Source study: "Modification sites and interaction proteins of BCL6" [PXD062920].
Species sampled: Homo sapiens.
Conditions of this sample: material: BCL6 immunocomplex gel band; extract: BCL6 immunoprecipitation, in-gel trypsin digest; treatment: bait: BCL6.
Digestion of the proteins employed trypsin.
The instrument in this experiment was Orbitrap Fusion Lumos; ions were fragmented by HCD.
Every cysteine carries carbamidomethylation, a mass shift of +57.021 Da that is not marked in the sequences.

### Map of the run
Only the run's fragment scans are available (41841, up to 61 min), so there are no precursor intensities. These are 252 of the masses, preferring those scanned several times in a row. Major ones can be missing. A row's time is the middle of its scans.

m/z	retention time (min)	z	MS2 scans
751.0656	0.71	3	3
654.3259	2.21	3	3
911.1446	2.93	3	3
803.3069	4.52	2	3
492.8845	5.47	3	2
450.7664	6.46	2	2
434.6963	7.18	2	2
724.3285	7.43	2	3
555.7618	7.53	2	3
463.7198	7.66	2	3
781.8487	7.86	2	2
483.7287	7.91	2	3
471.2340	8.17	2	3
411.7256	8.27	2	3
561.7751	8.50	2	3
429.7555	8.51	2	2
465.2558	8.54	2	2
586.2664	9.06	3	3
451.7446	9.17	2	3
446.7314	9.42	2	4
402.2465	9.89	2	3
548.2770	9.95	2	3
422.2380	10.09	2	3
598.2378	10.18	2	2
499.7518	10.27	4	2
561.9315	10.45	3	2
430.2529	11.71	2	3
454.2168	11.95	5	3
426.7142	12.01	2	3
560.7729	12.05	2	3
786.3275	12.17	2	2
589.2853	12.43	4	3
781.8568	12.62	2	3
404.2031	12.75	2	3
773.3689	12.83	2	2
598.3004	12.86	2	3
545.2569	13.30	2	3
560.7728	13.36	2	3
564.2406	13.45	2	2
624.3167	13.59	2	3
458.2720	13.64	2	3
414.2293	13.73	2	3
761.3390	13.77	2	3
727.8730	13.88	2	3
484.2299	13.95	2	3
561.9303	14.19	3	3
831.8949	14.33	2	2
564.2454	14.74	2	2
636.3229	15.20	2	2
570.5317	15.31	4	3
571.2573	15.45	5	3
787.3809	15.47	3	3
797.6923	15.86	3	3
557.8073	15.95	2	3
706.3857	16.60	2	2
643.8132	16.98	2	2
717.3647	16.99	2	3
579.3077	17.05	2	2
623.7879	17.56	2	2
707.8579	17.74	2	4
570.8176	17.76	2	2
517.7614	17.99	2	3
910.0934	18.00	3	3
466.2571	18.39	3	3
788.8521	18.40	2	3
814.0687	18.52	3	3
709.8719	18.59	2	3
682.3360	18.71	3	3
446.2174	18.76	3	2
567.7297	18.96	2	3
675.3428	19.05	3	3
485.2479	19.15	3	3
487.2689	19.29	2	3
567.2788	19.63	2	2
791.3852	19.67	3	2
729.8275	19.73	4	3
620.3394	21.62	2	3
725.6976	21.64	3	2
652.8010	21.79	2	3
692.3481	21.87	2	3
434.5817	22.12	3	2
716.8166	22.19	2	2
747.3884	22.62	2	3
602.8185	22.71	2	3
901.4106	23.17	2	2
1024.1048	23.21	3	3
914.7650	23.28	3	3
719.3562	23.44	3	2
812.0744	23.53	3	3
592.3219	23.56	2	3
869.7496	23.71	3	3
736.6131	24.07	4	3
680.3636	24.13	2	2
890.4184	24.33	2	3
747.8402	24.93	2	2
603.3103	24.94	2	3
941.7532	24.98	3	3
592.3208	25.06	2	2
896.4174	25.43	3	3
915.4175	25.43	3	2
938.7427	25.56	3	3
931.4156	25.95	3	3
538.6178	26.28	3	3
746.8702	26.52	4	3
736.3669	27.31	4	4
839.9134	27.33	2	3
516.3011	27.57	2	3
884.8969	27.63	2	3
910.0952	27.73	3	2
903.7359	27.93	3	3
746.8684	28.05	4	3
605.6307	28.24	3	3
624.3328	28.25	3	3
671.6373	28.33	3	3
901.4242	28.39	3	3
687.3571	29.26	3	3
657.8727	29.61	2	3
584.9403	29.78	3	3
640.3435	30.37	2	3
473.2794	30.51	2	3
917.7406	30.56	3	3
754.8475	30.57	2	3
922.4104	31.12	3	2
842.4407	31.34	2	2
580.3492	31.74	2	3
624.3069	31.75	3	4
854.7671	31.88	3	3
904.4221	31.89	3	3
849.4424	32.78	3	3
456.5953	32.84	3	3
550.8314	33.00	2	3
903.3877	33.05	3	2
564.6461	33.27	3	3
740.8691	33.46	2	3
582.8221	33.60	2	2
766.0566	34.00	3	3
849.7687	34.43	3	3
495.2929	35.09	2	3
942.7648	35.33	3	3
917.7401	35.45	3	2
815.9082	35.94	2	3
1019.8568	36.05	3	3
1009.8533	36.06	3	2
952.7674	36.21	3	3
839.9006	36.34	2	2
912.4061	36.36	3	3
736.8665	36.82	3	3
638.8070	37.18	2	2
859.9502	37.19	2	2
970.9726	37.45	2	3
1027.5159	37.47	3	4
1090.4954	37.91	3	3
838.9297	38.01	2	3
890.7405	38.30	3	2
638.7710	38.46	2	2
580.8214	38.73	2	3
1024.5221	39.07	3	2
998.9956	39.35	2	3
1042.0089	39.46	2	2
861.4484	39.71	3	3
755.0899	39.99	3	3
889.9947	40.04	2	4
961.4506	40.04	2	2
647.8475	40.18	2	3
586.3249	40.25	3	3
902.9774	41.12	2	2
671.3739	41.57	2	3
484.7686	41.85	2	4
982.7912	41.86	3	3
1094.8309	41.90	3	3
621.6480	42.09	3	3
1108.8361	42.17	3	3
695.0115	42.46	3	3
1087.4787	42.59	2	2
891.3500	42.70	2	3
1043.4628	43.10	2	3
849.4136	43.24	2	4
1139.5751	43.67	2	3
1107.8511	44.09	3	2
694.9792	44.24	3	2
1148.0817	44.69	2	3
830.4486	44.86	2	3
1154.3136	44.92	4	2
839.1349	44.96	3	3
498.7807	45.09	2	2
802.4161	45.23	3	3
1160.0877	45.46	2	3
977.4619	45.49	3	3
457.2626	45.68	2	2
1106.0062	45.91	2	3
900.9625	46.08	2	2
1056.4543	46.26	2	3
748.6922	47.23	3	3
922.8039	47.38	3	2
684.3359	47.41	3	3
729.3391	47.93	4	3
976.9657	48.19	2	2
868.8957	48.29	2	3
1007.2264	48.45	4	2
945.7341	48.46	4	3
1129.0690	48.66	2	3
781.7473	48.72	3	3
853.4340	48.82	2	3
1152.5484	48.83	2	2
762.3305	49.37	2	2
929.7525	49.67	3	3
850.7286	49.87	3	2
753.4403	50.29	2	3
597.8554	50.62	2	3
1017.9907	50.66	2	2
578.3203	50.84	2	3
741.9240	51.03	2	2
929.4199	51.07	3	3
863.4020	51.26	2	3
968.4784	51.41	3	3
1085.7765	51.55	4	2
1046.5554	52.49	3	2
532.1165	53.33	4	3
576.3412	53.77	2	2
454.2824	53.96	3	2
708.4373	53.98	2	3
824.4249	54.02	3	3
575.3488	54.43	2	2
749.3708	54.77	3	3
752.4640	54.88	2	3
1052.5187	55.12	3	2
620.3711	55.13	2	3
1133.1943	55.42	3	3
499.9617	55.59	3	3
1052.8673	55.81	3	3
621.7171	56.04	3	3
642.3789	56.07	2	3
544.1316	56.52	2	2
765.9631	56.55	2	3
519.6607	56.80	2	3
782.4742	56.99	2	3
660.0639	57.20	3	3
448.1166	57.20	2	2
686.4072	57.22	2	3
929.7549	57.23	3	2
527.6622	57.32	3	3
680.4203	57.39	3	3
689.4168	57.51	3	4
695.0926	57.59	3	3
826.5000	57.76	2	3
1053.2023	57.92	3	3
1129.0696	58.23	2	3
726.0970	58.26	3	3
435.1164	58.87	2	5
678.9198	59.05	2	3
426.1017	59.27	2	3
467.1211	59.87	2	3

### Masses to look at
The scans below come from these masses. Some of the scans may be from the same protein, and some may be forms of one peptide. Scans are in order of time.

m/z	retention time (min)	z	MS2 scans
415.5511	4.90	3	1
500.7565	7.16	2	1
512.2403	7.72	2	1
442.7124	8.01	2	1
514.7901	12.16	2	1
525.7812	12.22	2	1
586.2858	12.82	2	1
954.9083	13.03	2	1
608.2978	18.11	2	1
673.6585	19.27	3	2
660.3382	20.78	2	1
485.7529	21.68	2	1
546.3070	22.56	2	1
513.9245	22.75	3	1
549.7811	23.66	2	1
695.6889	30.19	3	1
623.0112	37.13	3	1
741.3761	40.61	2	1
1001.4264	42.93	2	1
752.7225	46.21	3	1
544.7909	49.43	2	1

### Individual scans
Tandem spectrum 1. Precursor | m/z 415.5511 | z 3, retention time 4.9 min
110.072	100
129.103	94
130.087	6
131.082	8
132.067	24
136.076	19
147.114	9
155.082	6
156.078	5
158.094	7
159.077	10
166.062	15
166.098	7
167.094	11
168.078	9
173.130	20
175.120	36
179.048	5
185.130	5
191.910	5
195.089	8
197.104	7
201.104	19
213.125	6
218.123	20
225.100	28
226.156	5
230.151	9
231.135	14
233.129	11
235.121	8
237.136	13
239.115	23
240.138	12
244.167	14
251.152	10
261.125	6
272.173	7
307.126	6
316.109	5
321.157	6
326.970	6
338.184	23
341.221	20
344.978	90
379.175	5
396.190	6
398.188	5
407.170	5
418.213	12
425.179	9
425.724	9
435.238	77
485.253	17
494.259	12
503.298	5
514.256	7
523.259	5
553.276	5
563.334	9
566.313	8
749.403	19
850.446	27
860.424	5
Potential peptides: {"RTHTGEKPYR": "very likely"}
Labelled peaks: 110.072 is imm. H, 136.076 is imm. Y, 158.094 is y1-NH3, 175.120 is y1, 218.123 is y3++, 321.157 is y2-NH3, 338.184 is y2, 418.213 is y3-NH3, 425.179 is internal HTGE, 425.724 is y7++, 435.238 is y3, 485.253 is y8-H2O++, 494.259 is y8++, 563.334 is y4, 749.403 is y6, 850.446 is y7

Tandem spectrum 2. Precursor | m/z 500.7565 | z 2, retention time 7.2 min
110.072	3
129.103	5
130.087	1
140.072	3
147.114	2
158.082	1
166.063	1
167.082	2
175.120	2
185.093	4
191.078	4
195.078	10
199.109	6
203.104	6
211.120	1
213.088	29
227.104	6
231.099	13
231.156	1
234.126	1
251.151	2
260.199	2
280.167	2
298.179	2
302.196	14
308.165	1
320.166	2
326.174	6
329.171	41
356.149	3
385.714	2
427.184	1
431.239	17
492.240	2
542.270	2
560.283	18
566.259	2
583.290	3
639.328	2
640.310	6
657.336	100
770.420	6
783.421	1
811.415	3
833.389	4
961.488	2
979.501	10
Potential peptides: unknown

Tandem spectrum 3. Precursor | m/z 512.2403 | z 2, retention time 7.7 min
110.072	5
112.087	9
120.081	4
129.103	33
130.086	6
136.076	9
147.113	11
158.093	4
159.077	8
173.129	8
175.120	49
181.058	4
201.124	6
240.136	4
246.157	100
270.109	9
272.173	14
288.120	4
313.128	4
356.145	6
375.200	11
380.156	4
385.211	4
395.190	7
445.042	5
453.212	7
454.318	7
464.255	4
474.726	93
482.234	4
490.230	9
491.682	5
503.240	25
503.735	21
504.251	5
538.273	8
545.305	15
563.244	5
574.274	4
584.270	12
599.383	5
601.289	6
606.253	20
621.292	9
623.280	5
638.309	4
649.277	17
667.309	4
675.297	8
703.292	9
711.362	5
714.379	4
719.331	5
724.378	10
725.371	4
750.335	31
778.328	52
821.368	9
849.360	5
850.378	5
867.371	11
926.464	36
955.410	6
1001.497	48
Potential peptides: {"KEDFEEAR": "very likely"}
Labelled peaks: 112.087 is imm. R-NH3, 120.081 is imm. F, 158.093 is y1-NH3, 175.120 is y1, 240.136 is b2-H2O, 246.157 is y2, 356.145 is b3-NH3, 375.200 is y3, 503.240 is prec-H2O++, 503.735 is prec-NH3++, 504.251 is y4, 621.292 is a5, 649.277 is b5, 750.335 is a6, 778.328 is b6, 821.368 is a7, 849.360 is b7

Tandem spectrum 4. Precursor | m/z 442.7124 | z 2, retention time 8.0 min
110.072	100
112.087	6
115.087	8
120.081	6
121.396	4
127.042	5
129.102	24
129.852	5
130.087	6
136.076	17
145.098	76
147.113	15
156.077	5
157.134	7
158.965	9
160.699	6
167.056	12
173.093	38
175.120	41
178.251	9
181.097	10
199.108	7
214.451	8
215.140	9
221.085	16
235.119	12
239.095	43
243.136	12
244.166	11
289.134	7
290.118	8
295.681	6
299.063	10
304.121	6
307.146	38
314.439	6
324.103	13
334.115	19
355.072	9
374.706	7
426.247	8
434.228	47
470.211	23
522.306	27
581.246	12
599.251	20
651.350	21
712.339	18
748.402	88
Potential peptides: {"TALEYCK": "near certain"}
Labelled peaks: 129.102 is y1-H2O, 130.087 is y1-NH3, 136.076 is imm. Y, 145.098 is a2, 147.113 is y1, 173.093 is b2, 289.134 is y2-H2O, 290.118 is y2-NH3, 307.146 is y2, 470.211 is y3, 581.246 is y4-H2O, 599.251 is y4, 712.339 is y5

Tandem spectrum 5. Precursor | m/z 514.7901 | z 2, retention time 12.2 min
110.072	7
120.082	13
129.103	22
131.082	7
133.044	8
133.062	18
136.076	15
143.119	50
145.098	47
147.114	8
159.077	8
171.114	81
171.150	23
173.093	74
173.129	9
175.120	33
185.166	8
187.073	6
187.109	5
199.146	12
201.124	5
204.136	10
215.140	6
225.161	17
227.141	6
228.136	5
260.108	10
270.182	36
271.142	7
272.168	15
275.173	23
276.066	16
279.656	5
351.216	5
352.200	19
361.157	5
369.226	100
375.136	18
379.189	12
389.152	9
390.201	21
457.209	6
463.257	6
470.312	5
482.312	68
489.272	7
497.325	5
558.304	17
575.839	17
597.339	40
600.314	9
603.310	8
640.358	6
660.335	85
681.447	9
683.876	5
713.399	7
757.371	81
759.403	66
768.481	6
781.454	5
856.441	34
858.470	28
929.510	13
Potential peptides: {"VAVVGNVDAGK": "near certain"}
Labelled peaks: 129.103 is y1-H2O, 143.119 is a2, 147.114 is y1, 171.114 is b2, 187.109 is y2-NH3, 204.136 is y2, 270.182 is b3, 271.142 is internal VGN, 275.173 is y3, 390.201 is y4, 489.272 is y5, 603.310 is y6, 660.335 is y7, 759.403 is y8, 858.470 is y9, 929.510 is y10
Probably co-isolated: TAVCDIPPR (2+), giving 173.093 is b2, 175.120 is y1, 369.226 is y3, 482.312 is y4, 597.339 is y5, 757.371 is y6, 856.441 is y7

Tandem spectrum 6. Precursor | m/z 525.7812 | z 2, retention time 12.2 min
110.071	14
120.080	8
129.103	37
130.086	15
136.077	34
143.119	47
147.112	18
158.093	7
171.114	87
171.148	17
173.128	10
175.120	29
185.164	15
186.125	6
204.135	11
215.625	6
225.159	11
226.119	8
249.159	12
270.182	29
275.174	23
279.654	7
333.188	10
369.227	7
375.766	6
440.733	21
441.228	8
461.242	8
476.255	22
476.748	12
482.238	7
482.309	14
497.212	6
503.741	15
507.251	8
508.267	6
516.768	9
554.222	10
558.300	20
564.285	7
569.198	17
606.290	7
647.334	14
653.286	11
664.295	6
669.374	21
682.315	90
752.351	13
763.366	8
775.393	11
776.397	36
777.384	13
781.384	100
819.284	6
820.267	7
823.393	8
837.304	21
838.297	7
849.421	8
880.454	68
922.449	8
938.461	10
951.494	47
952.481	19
Relative to scan 5, the neutral mass is about 21.98 Da heavier. Shared peaks include scan 5's b2, b3, y1, y2 and y3. Shifted by that mass: that scan's y7 to 682.315, y8 to 781.384, y9 to 880.454, y10 to 951.494.
Potential peptides: {"VAVVGNVDAGK and a sodium ion in place of a proton (+21.982 Da), position not fixed by the fragments": "very likely"}
Labelled peaks: 129.103 is y1-H2O, 130.086 is y1-NH3, 143.119 is a2, 147.112 is y1, 171.114 is b2, 186.125 is y2-H2O, 204.135 is y2, 270.182 is b3, 275.174 is y3, 440.733 is y9++, 476.255 is y10++, 664.295 is y7-H2O, 682.315 is y7, 763.366 is y8-H2O, 776.397 is b8, 781.384 is y8, 880.454 is y9, 951.494 is y10

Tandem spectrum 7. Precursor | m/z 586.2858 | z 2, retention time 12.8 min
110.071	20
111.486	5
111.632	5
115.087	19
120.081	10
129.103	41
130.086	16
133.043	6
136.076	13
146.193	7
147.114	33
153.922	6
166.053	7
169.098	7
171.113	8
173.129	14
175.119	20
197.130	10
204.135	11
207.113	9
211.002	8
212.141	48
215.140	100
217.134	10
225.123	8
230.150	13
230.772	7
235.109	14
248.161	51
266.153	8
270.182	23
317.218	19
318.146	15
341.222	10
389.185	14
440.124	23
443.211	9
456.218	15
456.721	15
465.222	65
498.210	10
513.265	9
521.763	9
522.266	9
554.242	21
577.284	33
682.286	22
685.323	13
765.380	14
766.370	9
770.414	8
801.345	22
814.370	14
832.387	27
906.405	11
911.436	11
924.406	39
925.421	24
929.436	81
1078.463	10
Potential peptides: {"ELPFGDKDTK + a sodium ion in place of a proton (+21.982 Da) (site open)": "very likely"}
Labelled peaks: 120.081 is imm. F, 129.103 is y1-H2O, 130.086 is y1-NH3, 147.114 is y1, 215.140 is a2, 225.123 is b2-H2O, 230.150 is y2-H2O, 248.161 is y2, 456.218 is y8-H2O++, 456.721 is y8-H2O++ isotope, 465.222 is y8++, 513.265 is y4, 521.763 is y9++, 522.266 is y9++ isotope, 577.284 is prec-H2O++, 682.286 is internal PFGDKD(na), 685.323 is y6, 814.370 is y7-H2O, 832.387 is y7, 906.405 is b8-H2O, 911.436 is y8-H2O, 924.406 is b8, 929.436 is y8

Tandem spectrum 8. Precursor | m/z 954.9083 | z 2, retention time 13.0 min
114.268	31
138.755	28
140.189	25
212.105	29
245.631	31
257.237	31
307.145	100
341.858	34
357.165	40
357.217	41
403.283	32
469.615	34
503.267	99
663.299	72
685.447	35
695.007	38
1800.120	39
Potential peptides: {"FSFFTWSYTCQFCK": "toss-up"}
Labelled peaks: 307.145 is y2

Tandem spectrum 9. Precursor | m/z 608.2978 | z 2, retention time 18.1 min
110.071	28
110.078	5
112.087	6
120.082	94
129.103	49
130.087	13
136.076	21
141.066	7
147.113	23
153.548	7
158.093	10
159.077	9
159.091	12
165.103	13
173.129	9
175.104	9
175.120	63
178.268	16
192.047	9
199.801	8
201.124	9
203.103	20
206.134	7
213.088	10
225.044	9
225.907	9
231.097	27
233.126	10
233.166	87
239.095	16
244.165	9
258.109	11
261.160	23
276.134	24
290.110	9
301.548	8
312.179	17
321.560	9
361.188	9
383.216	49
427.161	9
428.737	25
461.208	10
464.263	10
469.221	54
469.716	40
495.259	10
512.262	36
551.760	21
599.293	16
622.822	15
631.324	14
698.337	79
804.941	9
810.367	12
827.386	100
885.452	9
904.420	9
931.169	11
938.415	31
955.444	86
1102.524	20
Potential peptides: {"LFQEWEAHR": "near certain"}
Labelled peaks: 110.071 is imm. H, 112.087 is imm. R-NH3, 120.082 is imm. F, 158.093 is y1-NH3, 159.091 is imm. W, 175.120 is y1, 233.166 is a2, 258.109 is internal QE, 261.160 is b2, 276.134 is internal FQ, 312.179 is y2, 383.216 is y3, 469.221 is y7-H2O++, 469.716 is y7-NH3++, 512.262 is y4, 551.760 is y8++, 599.293 is prec-H2O++, 698.337 is y5, 810.367 is y6-NH3, 827.386 is y6, 904.420 is b7, 938.415 is y7-NH3, 955.444 is y7, 1102.524 is y8

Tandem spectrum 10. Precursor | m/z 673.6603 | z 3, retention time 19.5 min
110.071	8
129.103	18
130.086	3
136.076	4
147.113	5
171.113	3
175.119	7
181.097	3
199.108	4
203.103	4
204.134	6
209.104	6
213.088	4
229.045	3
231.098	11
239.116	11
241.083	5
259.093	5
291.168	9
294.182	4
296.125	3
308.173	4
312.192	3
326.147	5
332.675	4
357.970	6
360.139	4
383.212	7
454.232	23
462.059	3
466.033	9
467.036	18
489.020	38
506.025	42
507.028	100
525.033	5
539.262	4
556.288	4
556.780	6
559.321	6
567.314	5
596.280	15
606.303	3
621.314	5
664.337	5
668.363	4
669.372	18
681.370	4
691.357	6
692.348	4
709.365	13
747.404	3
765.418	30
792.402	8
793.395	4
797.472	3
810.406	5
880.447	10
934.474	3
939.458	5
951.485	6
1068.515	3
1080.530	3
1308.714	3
Potential peptides: {"THSVNGITEEADPTIYSGK": "near certain"}
Labelled peaks: 110.071 is imm. H, 129.103 is y1-H2O, 130.086 is y1-NH3, 136.076 is imm. Y, 147.113 is y1, 204.134 is y2, 239.116 is b2, 291.168 is y3, 294.182 is internal PTI-H2O, 312.192 is internal PTI, 326.147 is b3, 360.139 is internal TEE, 383.212 is y7++, 454.232 is y4, 539.262 is b5, 567.314 is y5, 596.280 is b6, 668.363 is y6, 681.370 is a7, 691.357 is b7-H2O, 692.348 is b7-NH3, 709.365 is b7, 747.404 is y7-H2O, 765.418 is y7, 792.402 is b8-H2O, 793.395 is b8-NH3, 810.406 is b8, 880.447 is y8, 939.458 is b9, 951.485 is y9, 1068.515 is b10, 1080.530 is y10

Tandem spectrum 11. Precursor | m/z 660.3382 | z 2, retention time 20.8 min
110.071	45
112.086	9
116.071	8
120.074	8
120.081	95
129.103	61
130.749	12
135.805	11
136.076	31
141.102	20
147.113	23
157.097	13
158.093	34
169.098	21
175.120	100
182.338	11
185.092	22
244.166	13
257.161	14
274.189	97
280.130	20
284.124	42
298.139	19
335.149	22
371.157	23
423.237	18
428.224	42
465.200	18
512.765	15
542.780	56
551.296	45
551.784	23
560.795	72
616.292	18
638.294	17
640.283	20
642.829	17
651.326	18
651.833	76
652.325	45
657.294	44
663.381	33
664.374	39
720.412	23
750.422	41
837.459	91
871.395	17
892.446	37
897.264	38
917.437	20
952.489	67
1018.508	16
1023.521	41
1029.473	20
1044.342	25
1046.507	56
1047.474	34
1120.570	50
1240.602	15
Potential peptides: {"RVGDNDFLEVR": "near certain"}
Labelled peaks: 112.086 is imm. R-NH3, 120.081 is imm. F, 158.093 is y1-NH3, 175.120 is y1, 257.161 is y2-NH3, 274.189 is y2, 428.224 is b4, 651.326 is prec-H2O++, 651.833 is prec-NH3++, 657.294 is b6, 663.381 is y5, 892.446 is y7, 917.437 is b8, 1029.473 is b9-NH3, 1046.507 is b9, 1047.474 is y9-NH3

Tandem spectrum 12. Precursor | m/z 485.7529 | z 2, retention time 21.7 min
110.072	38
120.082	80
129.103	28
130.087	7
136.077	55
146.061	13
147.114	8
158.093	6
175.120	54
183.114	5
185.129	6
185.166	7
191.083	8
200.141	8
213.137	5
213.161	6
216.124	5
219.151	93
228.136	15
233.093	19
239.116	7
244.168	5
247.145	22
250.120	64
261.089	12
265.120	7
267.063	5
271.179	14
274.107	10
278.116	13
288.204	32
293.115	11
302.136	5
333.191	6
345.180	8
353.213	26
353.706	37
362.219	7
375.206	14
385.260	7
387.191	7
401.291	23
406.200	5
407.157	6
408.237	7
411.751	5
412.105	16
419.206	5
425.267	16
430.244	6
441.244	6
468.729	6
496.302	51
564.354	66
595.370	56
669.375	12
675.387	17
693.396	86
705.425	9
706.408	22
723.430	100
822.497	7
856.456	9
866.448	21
Potential peptides: {"NYEYLIR": "near certain"}
Labelled peaks: 136.077 is imm. Y, 158.093 is y1-NH3, 175.120 is y1, 250.120 is a2, 261.089 is b2-NH3, 271.179 is y2-NH3, 278.116 is b2, 288.204 is y2, 401.291 is y3, 406.200 is internal EYL, 407.157 is b3, 564.354 is y4, 675.387 is y5-H2O, 693.396 is y5, 856.456 is y6
Probably co-isolated: FVQVAHLR (2+), giving 247.145 is b2, 375.206 is b3, 425.267 is y3, 496.302 is y4, 595.370 is y5, 723.430 is y6, 822.497 is y7

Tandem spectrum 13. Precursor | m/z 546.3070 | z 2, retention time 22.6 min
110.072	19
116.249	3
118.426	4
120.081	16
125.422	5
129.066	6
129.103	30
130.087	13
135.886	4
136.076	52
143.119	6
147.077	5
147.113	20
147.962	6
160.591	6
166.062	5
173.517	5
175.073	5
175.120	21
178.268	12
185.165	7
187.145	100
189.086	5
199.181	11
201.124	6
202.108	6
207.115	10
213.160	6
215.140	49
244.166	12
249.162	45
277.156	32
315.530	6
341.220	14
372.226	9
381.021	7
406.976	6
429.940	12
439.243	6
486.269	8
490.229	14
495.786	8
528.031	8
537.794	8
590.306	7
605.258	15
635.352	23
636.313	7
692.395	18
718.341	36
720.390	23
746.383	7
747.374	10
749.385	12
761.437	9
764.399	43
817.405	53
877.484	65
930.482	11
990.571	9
Potential peptides: {"TLIEAGLPQK with a sodium ion in place of a proton (+21.982 Da); the site is not settled": "very likely"}
Labelled peaks: 129.103 is y1-H2O, 130.087 is y1-NH3, 147.113 is y1, 187.145 is a2, 215.140 is b2, 372.226 is y3, 439.243 is y8++, 495.786 is y9++, 537.794 is prec-NH3++, 692.395 is a7, 720.390 is b7, 746.383 is y7-H2O, 747.374 is y7-NH3, 764.399 is y7, 877.484 is y8, 990.571 is y9

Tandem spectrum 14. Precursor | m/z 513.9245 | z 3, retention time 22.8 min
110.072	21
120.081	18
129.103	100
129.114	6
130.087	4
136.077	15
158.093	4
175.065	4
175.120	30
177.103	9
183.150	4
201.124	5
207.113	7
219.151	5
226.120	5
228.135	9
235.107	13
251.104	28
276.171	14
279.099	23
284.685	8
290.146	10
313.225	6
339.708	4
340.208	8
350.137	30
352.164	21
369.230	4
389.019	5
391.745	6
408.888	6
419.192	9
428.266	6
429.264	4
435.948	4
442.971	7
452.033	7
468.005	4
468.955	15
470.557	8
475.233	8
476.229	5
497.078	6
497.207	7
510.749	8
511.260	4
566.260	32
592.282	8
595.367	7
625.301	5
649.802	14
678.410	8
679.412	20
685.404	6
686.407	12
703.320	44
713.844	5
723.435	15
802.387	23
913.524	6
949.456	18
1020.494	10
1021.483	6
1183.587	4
Potential peptides: {"LKDYAFVHFEDR": "near certain"}
Labelled peaks: 110.072 is imm. H, 120.081 is imm. F, 129.114 is imm. R, 136.077 is imm. Y, 158.093 is y1-NH3, 175.120 is y1, 290.146 is y2, 350.137 is internal DYA, 352.164 is y5++, 419.192 is y3, 475.233 is y7++, 476.229 is y11+++, 497.207 is internal DYAF, 510.749 is y8++, 566.260 is y4, 592.282 is y9++, 649.802 is y10++, 703.320 is y5, 713.844 is y11++, 802.387 is y6, 949.456 is y7, 1020.494 is y8

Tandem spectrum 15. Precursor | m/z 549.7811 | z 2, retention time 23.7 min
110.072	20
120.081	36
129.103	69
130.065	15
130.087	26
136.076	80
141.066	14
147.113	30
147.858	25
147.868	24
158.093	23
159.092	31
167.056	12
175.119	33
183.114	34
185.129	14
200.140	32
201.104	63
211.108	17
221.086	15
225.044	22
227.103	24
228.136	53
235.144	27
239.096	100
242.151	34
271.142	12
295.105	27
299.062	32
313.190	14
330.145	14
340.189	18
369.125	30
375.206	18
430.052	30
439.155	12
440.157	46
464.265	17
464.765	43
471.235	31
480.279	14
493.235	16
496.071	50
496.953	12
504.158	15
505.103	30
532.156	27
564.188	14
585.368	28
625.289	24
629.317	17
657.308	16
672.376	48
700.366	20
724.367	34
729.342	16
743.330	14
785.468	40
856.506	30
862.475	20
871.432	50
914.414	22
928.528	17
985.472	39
Potential peptides: {"INFVIDNNK with a sodium ion in place of a proton (+21.982 Da) (unlocalised)": "very likely"}
Labelled peaks: 120.081 is imm. F, 129.103 is y1-H2O, 130.087 is y1-NH3, 147.113 is y1, 200.140 is a2, 211.108 is b2-NH3, 228.136 is b2, 375.206 is b3, 493.235 is y8++, 625.289 is y5, 724.367 is b6, 871.432 is y7, 985.472 is y8

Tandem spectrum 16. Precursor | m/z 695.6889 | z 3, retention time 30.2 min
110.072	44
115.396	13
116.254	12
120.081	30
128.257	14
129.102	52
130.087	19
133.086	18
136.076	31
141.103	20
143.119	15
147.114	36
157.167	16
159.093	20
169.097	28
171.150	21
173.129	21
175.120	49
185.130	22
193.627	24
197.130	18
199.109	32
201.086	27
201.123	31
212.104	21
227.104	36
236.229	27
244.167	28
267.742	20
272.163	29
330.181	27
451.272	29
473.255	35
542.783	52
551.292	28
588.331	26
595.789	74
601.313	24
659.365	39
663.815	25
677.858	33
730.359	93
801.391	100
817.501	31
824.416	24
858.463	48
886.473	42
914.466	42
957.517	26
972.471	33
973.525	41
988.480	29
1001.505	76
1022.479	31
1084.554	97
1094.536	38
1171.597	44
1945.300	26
Potential peptides: {"RFPEAEALSPEQAAHYLR": "near certain"}
Labelled peaks: 110.072 is imm. H, 120.081 is imm. F, 136.076 is imm. Y, 175.120 is y1, 185.130 is internal AL, 199.109 is internal PE-CO, 201.086 is internal EA, 201.123 is b3++, 227.104 is internal PE, 272.163 is internal ALS, 330.181 is y5++, 451.272 is y3, 542.783 is y9++, 588.331 is y4, 601.313 is b5, 659.365 is y5, 730.359 is b6, 801.391 is b7, 858.463 is y7, 914.466 is b8, 1001.505 is b9, 1084.554 is y9, 1171.597 is y10

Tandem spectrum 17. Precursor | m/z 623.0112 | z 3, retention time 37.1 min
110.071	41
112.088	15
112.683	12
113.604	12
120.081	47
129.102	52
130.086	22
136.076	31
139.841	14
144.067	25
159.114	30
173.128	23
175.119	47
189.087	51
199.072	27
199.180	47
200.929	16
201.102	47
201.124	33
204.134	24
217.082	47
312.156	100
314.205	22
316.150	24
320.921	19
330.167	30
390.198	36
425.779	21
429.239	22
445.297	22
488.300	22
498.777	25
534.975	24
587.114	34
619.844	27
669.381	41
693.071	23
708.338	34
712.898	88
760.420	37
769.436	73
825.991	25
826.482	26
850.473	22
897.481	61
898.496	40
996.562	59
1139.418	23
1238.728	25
Potential peptides: {"DTLLSVEIVHELKGEGK": "near certain"}
Labelled peaks: 110.071 is imm. H, 129.102 is y1-H2O, 130.086 is y1-NH3, 173.128 is internal LS-CO, 189.087 is a2, 199.072 is b2-H2O, 201.124 is internal LS, 204.134 is y2, 217.082 is b2, 312.156 is b3-H2O, 316.150 is y3-NH3, 330.167 is b3, 390.198 is y4, 429.239 is internal LSVE, 498.777 is y9++, 619.844 is y11++, 669.381 is y12++, 712.898 is y13++, 760.420 is y7, 769.436 is y14++, 825.991 is y15++, 897.481 is y8, 996.562 is y9

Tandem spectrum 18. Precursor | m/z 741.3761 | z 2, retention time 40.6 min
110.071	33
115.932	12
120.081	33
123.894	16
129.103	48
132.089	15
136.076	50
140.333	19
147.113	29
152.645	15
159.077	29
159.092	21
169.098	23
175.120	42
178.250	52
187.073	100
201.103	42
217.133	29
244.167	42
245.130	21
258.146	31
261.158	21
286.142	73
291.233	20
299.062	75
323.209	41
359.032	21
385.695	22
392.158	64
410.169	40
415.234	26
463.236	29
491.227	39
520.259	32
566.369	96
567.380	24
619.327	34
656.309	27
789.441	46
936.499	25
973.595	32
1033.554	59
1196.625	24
Potential peptides: {"GEVYPFGIVGMANK": "near certain"}
Labelled peaks: 120.081 is imm. F, 129.103 is y1-H2O, 136.076 is imm. Y, 147.113 is y1, 159.077 is a2, 187.073 is b2, 258.146 is a3, 261.158 is y2, 286.142 is b3, 415.234 is internal PFGI, 463.236 is y4, 520.259 is y5, 619.327 is y6, 789.441 is y8, 936.499 is y9, 1033.554 is y10, 1196.625 is y11

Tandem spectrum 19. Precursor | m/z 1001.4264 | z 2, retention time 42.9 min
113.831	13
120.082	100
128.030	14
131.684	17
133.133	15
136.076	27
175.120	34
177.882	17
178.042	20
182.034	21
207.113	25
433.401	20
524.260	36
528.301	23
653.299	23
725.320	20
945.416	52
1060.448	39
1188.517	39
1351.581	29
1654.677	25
Potential peptides: {"LSFSDTYQDYEEYWR": "near certain"}
Labelled peaks: 120.082 is imm. F, 136.076 is imm. Y, 175.120 is y1, 524.260 is y3, 653.299 is y4, 945.416 is y6, 1060.448 is y7, 1188.517 is y8, 1351.581 is y9, 1654.677 is y12

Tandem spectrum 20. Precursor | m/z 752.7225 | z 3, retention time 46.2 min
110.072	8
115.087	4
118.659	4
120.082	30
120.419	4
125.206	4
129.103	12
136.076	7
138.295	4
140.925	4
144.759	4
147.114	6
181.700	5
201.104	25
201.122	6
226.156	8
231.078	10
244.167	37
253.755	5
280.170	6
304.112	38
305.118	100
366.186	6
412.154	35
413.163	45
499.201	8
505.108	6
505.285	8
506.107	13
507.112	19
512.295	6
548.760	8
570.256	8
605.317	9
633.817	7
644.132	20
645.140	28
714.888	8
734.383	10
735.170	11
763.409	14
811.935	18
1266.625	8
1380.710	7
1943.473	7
Potential peptides: {"KEAEAFLEKYGYLNEQVPK": "very likely"}
Labelled peaks: 120.082 is imm. F, 129.103 is y1-H2O, 136.076 is imm. Y, 147.114 is y1, 226.156 is y2-H2O, 244.167 is y2, 605.317 is b10++, 734.383 is y12++

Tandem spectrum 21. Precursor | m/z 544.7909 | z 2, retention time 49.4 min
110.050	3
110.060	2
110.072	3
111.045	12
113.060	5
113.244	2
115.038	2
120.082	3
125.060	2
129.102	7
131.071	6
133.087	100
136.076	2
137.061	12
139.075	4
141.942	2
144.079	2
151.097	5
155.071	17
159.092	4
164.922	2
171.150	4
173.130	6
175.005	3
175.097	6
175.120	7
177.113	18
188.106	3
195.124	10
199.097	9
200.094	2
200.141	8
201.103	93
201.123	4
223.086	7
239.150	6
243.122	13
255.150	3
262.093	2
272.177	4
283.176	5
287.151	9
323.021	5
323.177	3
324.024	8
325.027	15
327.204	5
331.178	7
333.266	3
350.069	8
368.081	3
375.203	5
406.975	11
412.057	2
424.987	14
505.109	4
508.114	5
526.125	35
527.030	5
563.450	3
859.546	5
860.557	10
Potential peptides: no reliable match

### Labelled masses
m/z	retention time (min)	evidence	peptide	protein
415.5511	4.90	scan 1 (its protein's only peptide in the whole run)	RTHTGEKPYR	ZNF606 (or a close relative) (rests on one peptide)
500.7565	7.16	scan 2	unassigned	-
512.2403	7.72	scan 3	KEDFEEAR	ASS1
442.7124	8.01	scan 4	TALEYCK	TCF25
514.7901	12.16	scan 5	VAVVGNVDAGK	GTPBP1
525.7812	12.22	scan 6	VAVVGNVDAGK plus a sodium ion in place of a proton (+21.982 Da), site not determined	GTPBP1
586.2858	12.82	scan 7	ELPFGDKDTK and a sodium ion in place of a proton (+21.982 Da), position not fixed by the fragments	CSDE1
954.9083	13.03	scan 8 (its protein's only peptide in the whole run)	FSFFTWSYTCQFCK (uncertain)	SPIRE1, if the peptide is right (rests on one peptide)
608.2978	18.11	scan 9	LFQEWEAHR	TCF25
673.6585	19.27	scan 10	THSVNGITEEADPTIYSGK	CSDE1
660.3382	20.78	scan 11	RVGDNDFLEVR	GTPBP1
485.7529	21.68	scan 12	NYEYLIR	TCF25
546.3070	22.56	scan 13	TLIEAGLPQK plus a sodium ion in place of a proton (+21.982 Da), site not determined	HNRNPR
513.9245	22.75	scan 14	LKDYAFVHFEDR	HNRNPR
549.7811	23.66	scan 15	INFVIDNNK + a sodium ion in place of a proton (+21.982 Da) (site open)	CSDE1
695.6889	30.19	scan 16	RFPEAEALSPEQAAHYLR	ERCC6L
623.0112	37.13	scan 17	DTLLSVEIVHELKGEGK	CMTR1
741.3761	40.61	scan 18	GEVYPFGIVGMANK	CSDE1
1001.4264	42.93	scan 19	LSFSDTYQDYEEYWR	DDX20
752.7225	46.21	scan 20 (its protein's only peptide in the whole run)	KEAEAFLEKYGYLNEQVPK	MMP28 (rests on one peptide)
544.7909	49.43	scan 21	unassigned	-

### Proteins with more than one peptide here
- Scans 4, 9 and 12: 3 peptides of Ribosome quality control complex subunit TCF25 (TCF25, Q9BQ70). These scans cover residues 362-368 and 395-410 of its 676 residues.
- Scans 5, 6 and 11: 2 peptides of GTP-binding protein 1 (GTPBP1, O00178). These scans cover residues 152-173 of its 669 residues.
- Scans 7, 10, 15 and 18: 4 peptides of Cold shock domain-containing protein E1 (CSDE1, O75534). These scans cover residues 158-166, 296-305, 582-600 and 629-642 of its 798 residues.
- Scans 13 and 14: 2 peptides of Heterogeneous nuclear ribonucleoprotein R (HNRNPR, O43390). These scans cover residues 32-41 and 373-384 of its 633 residues.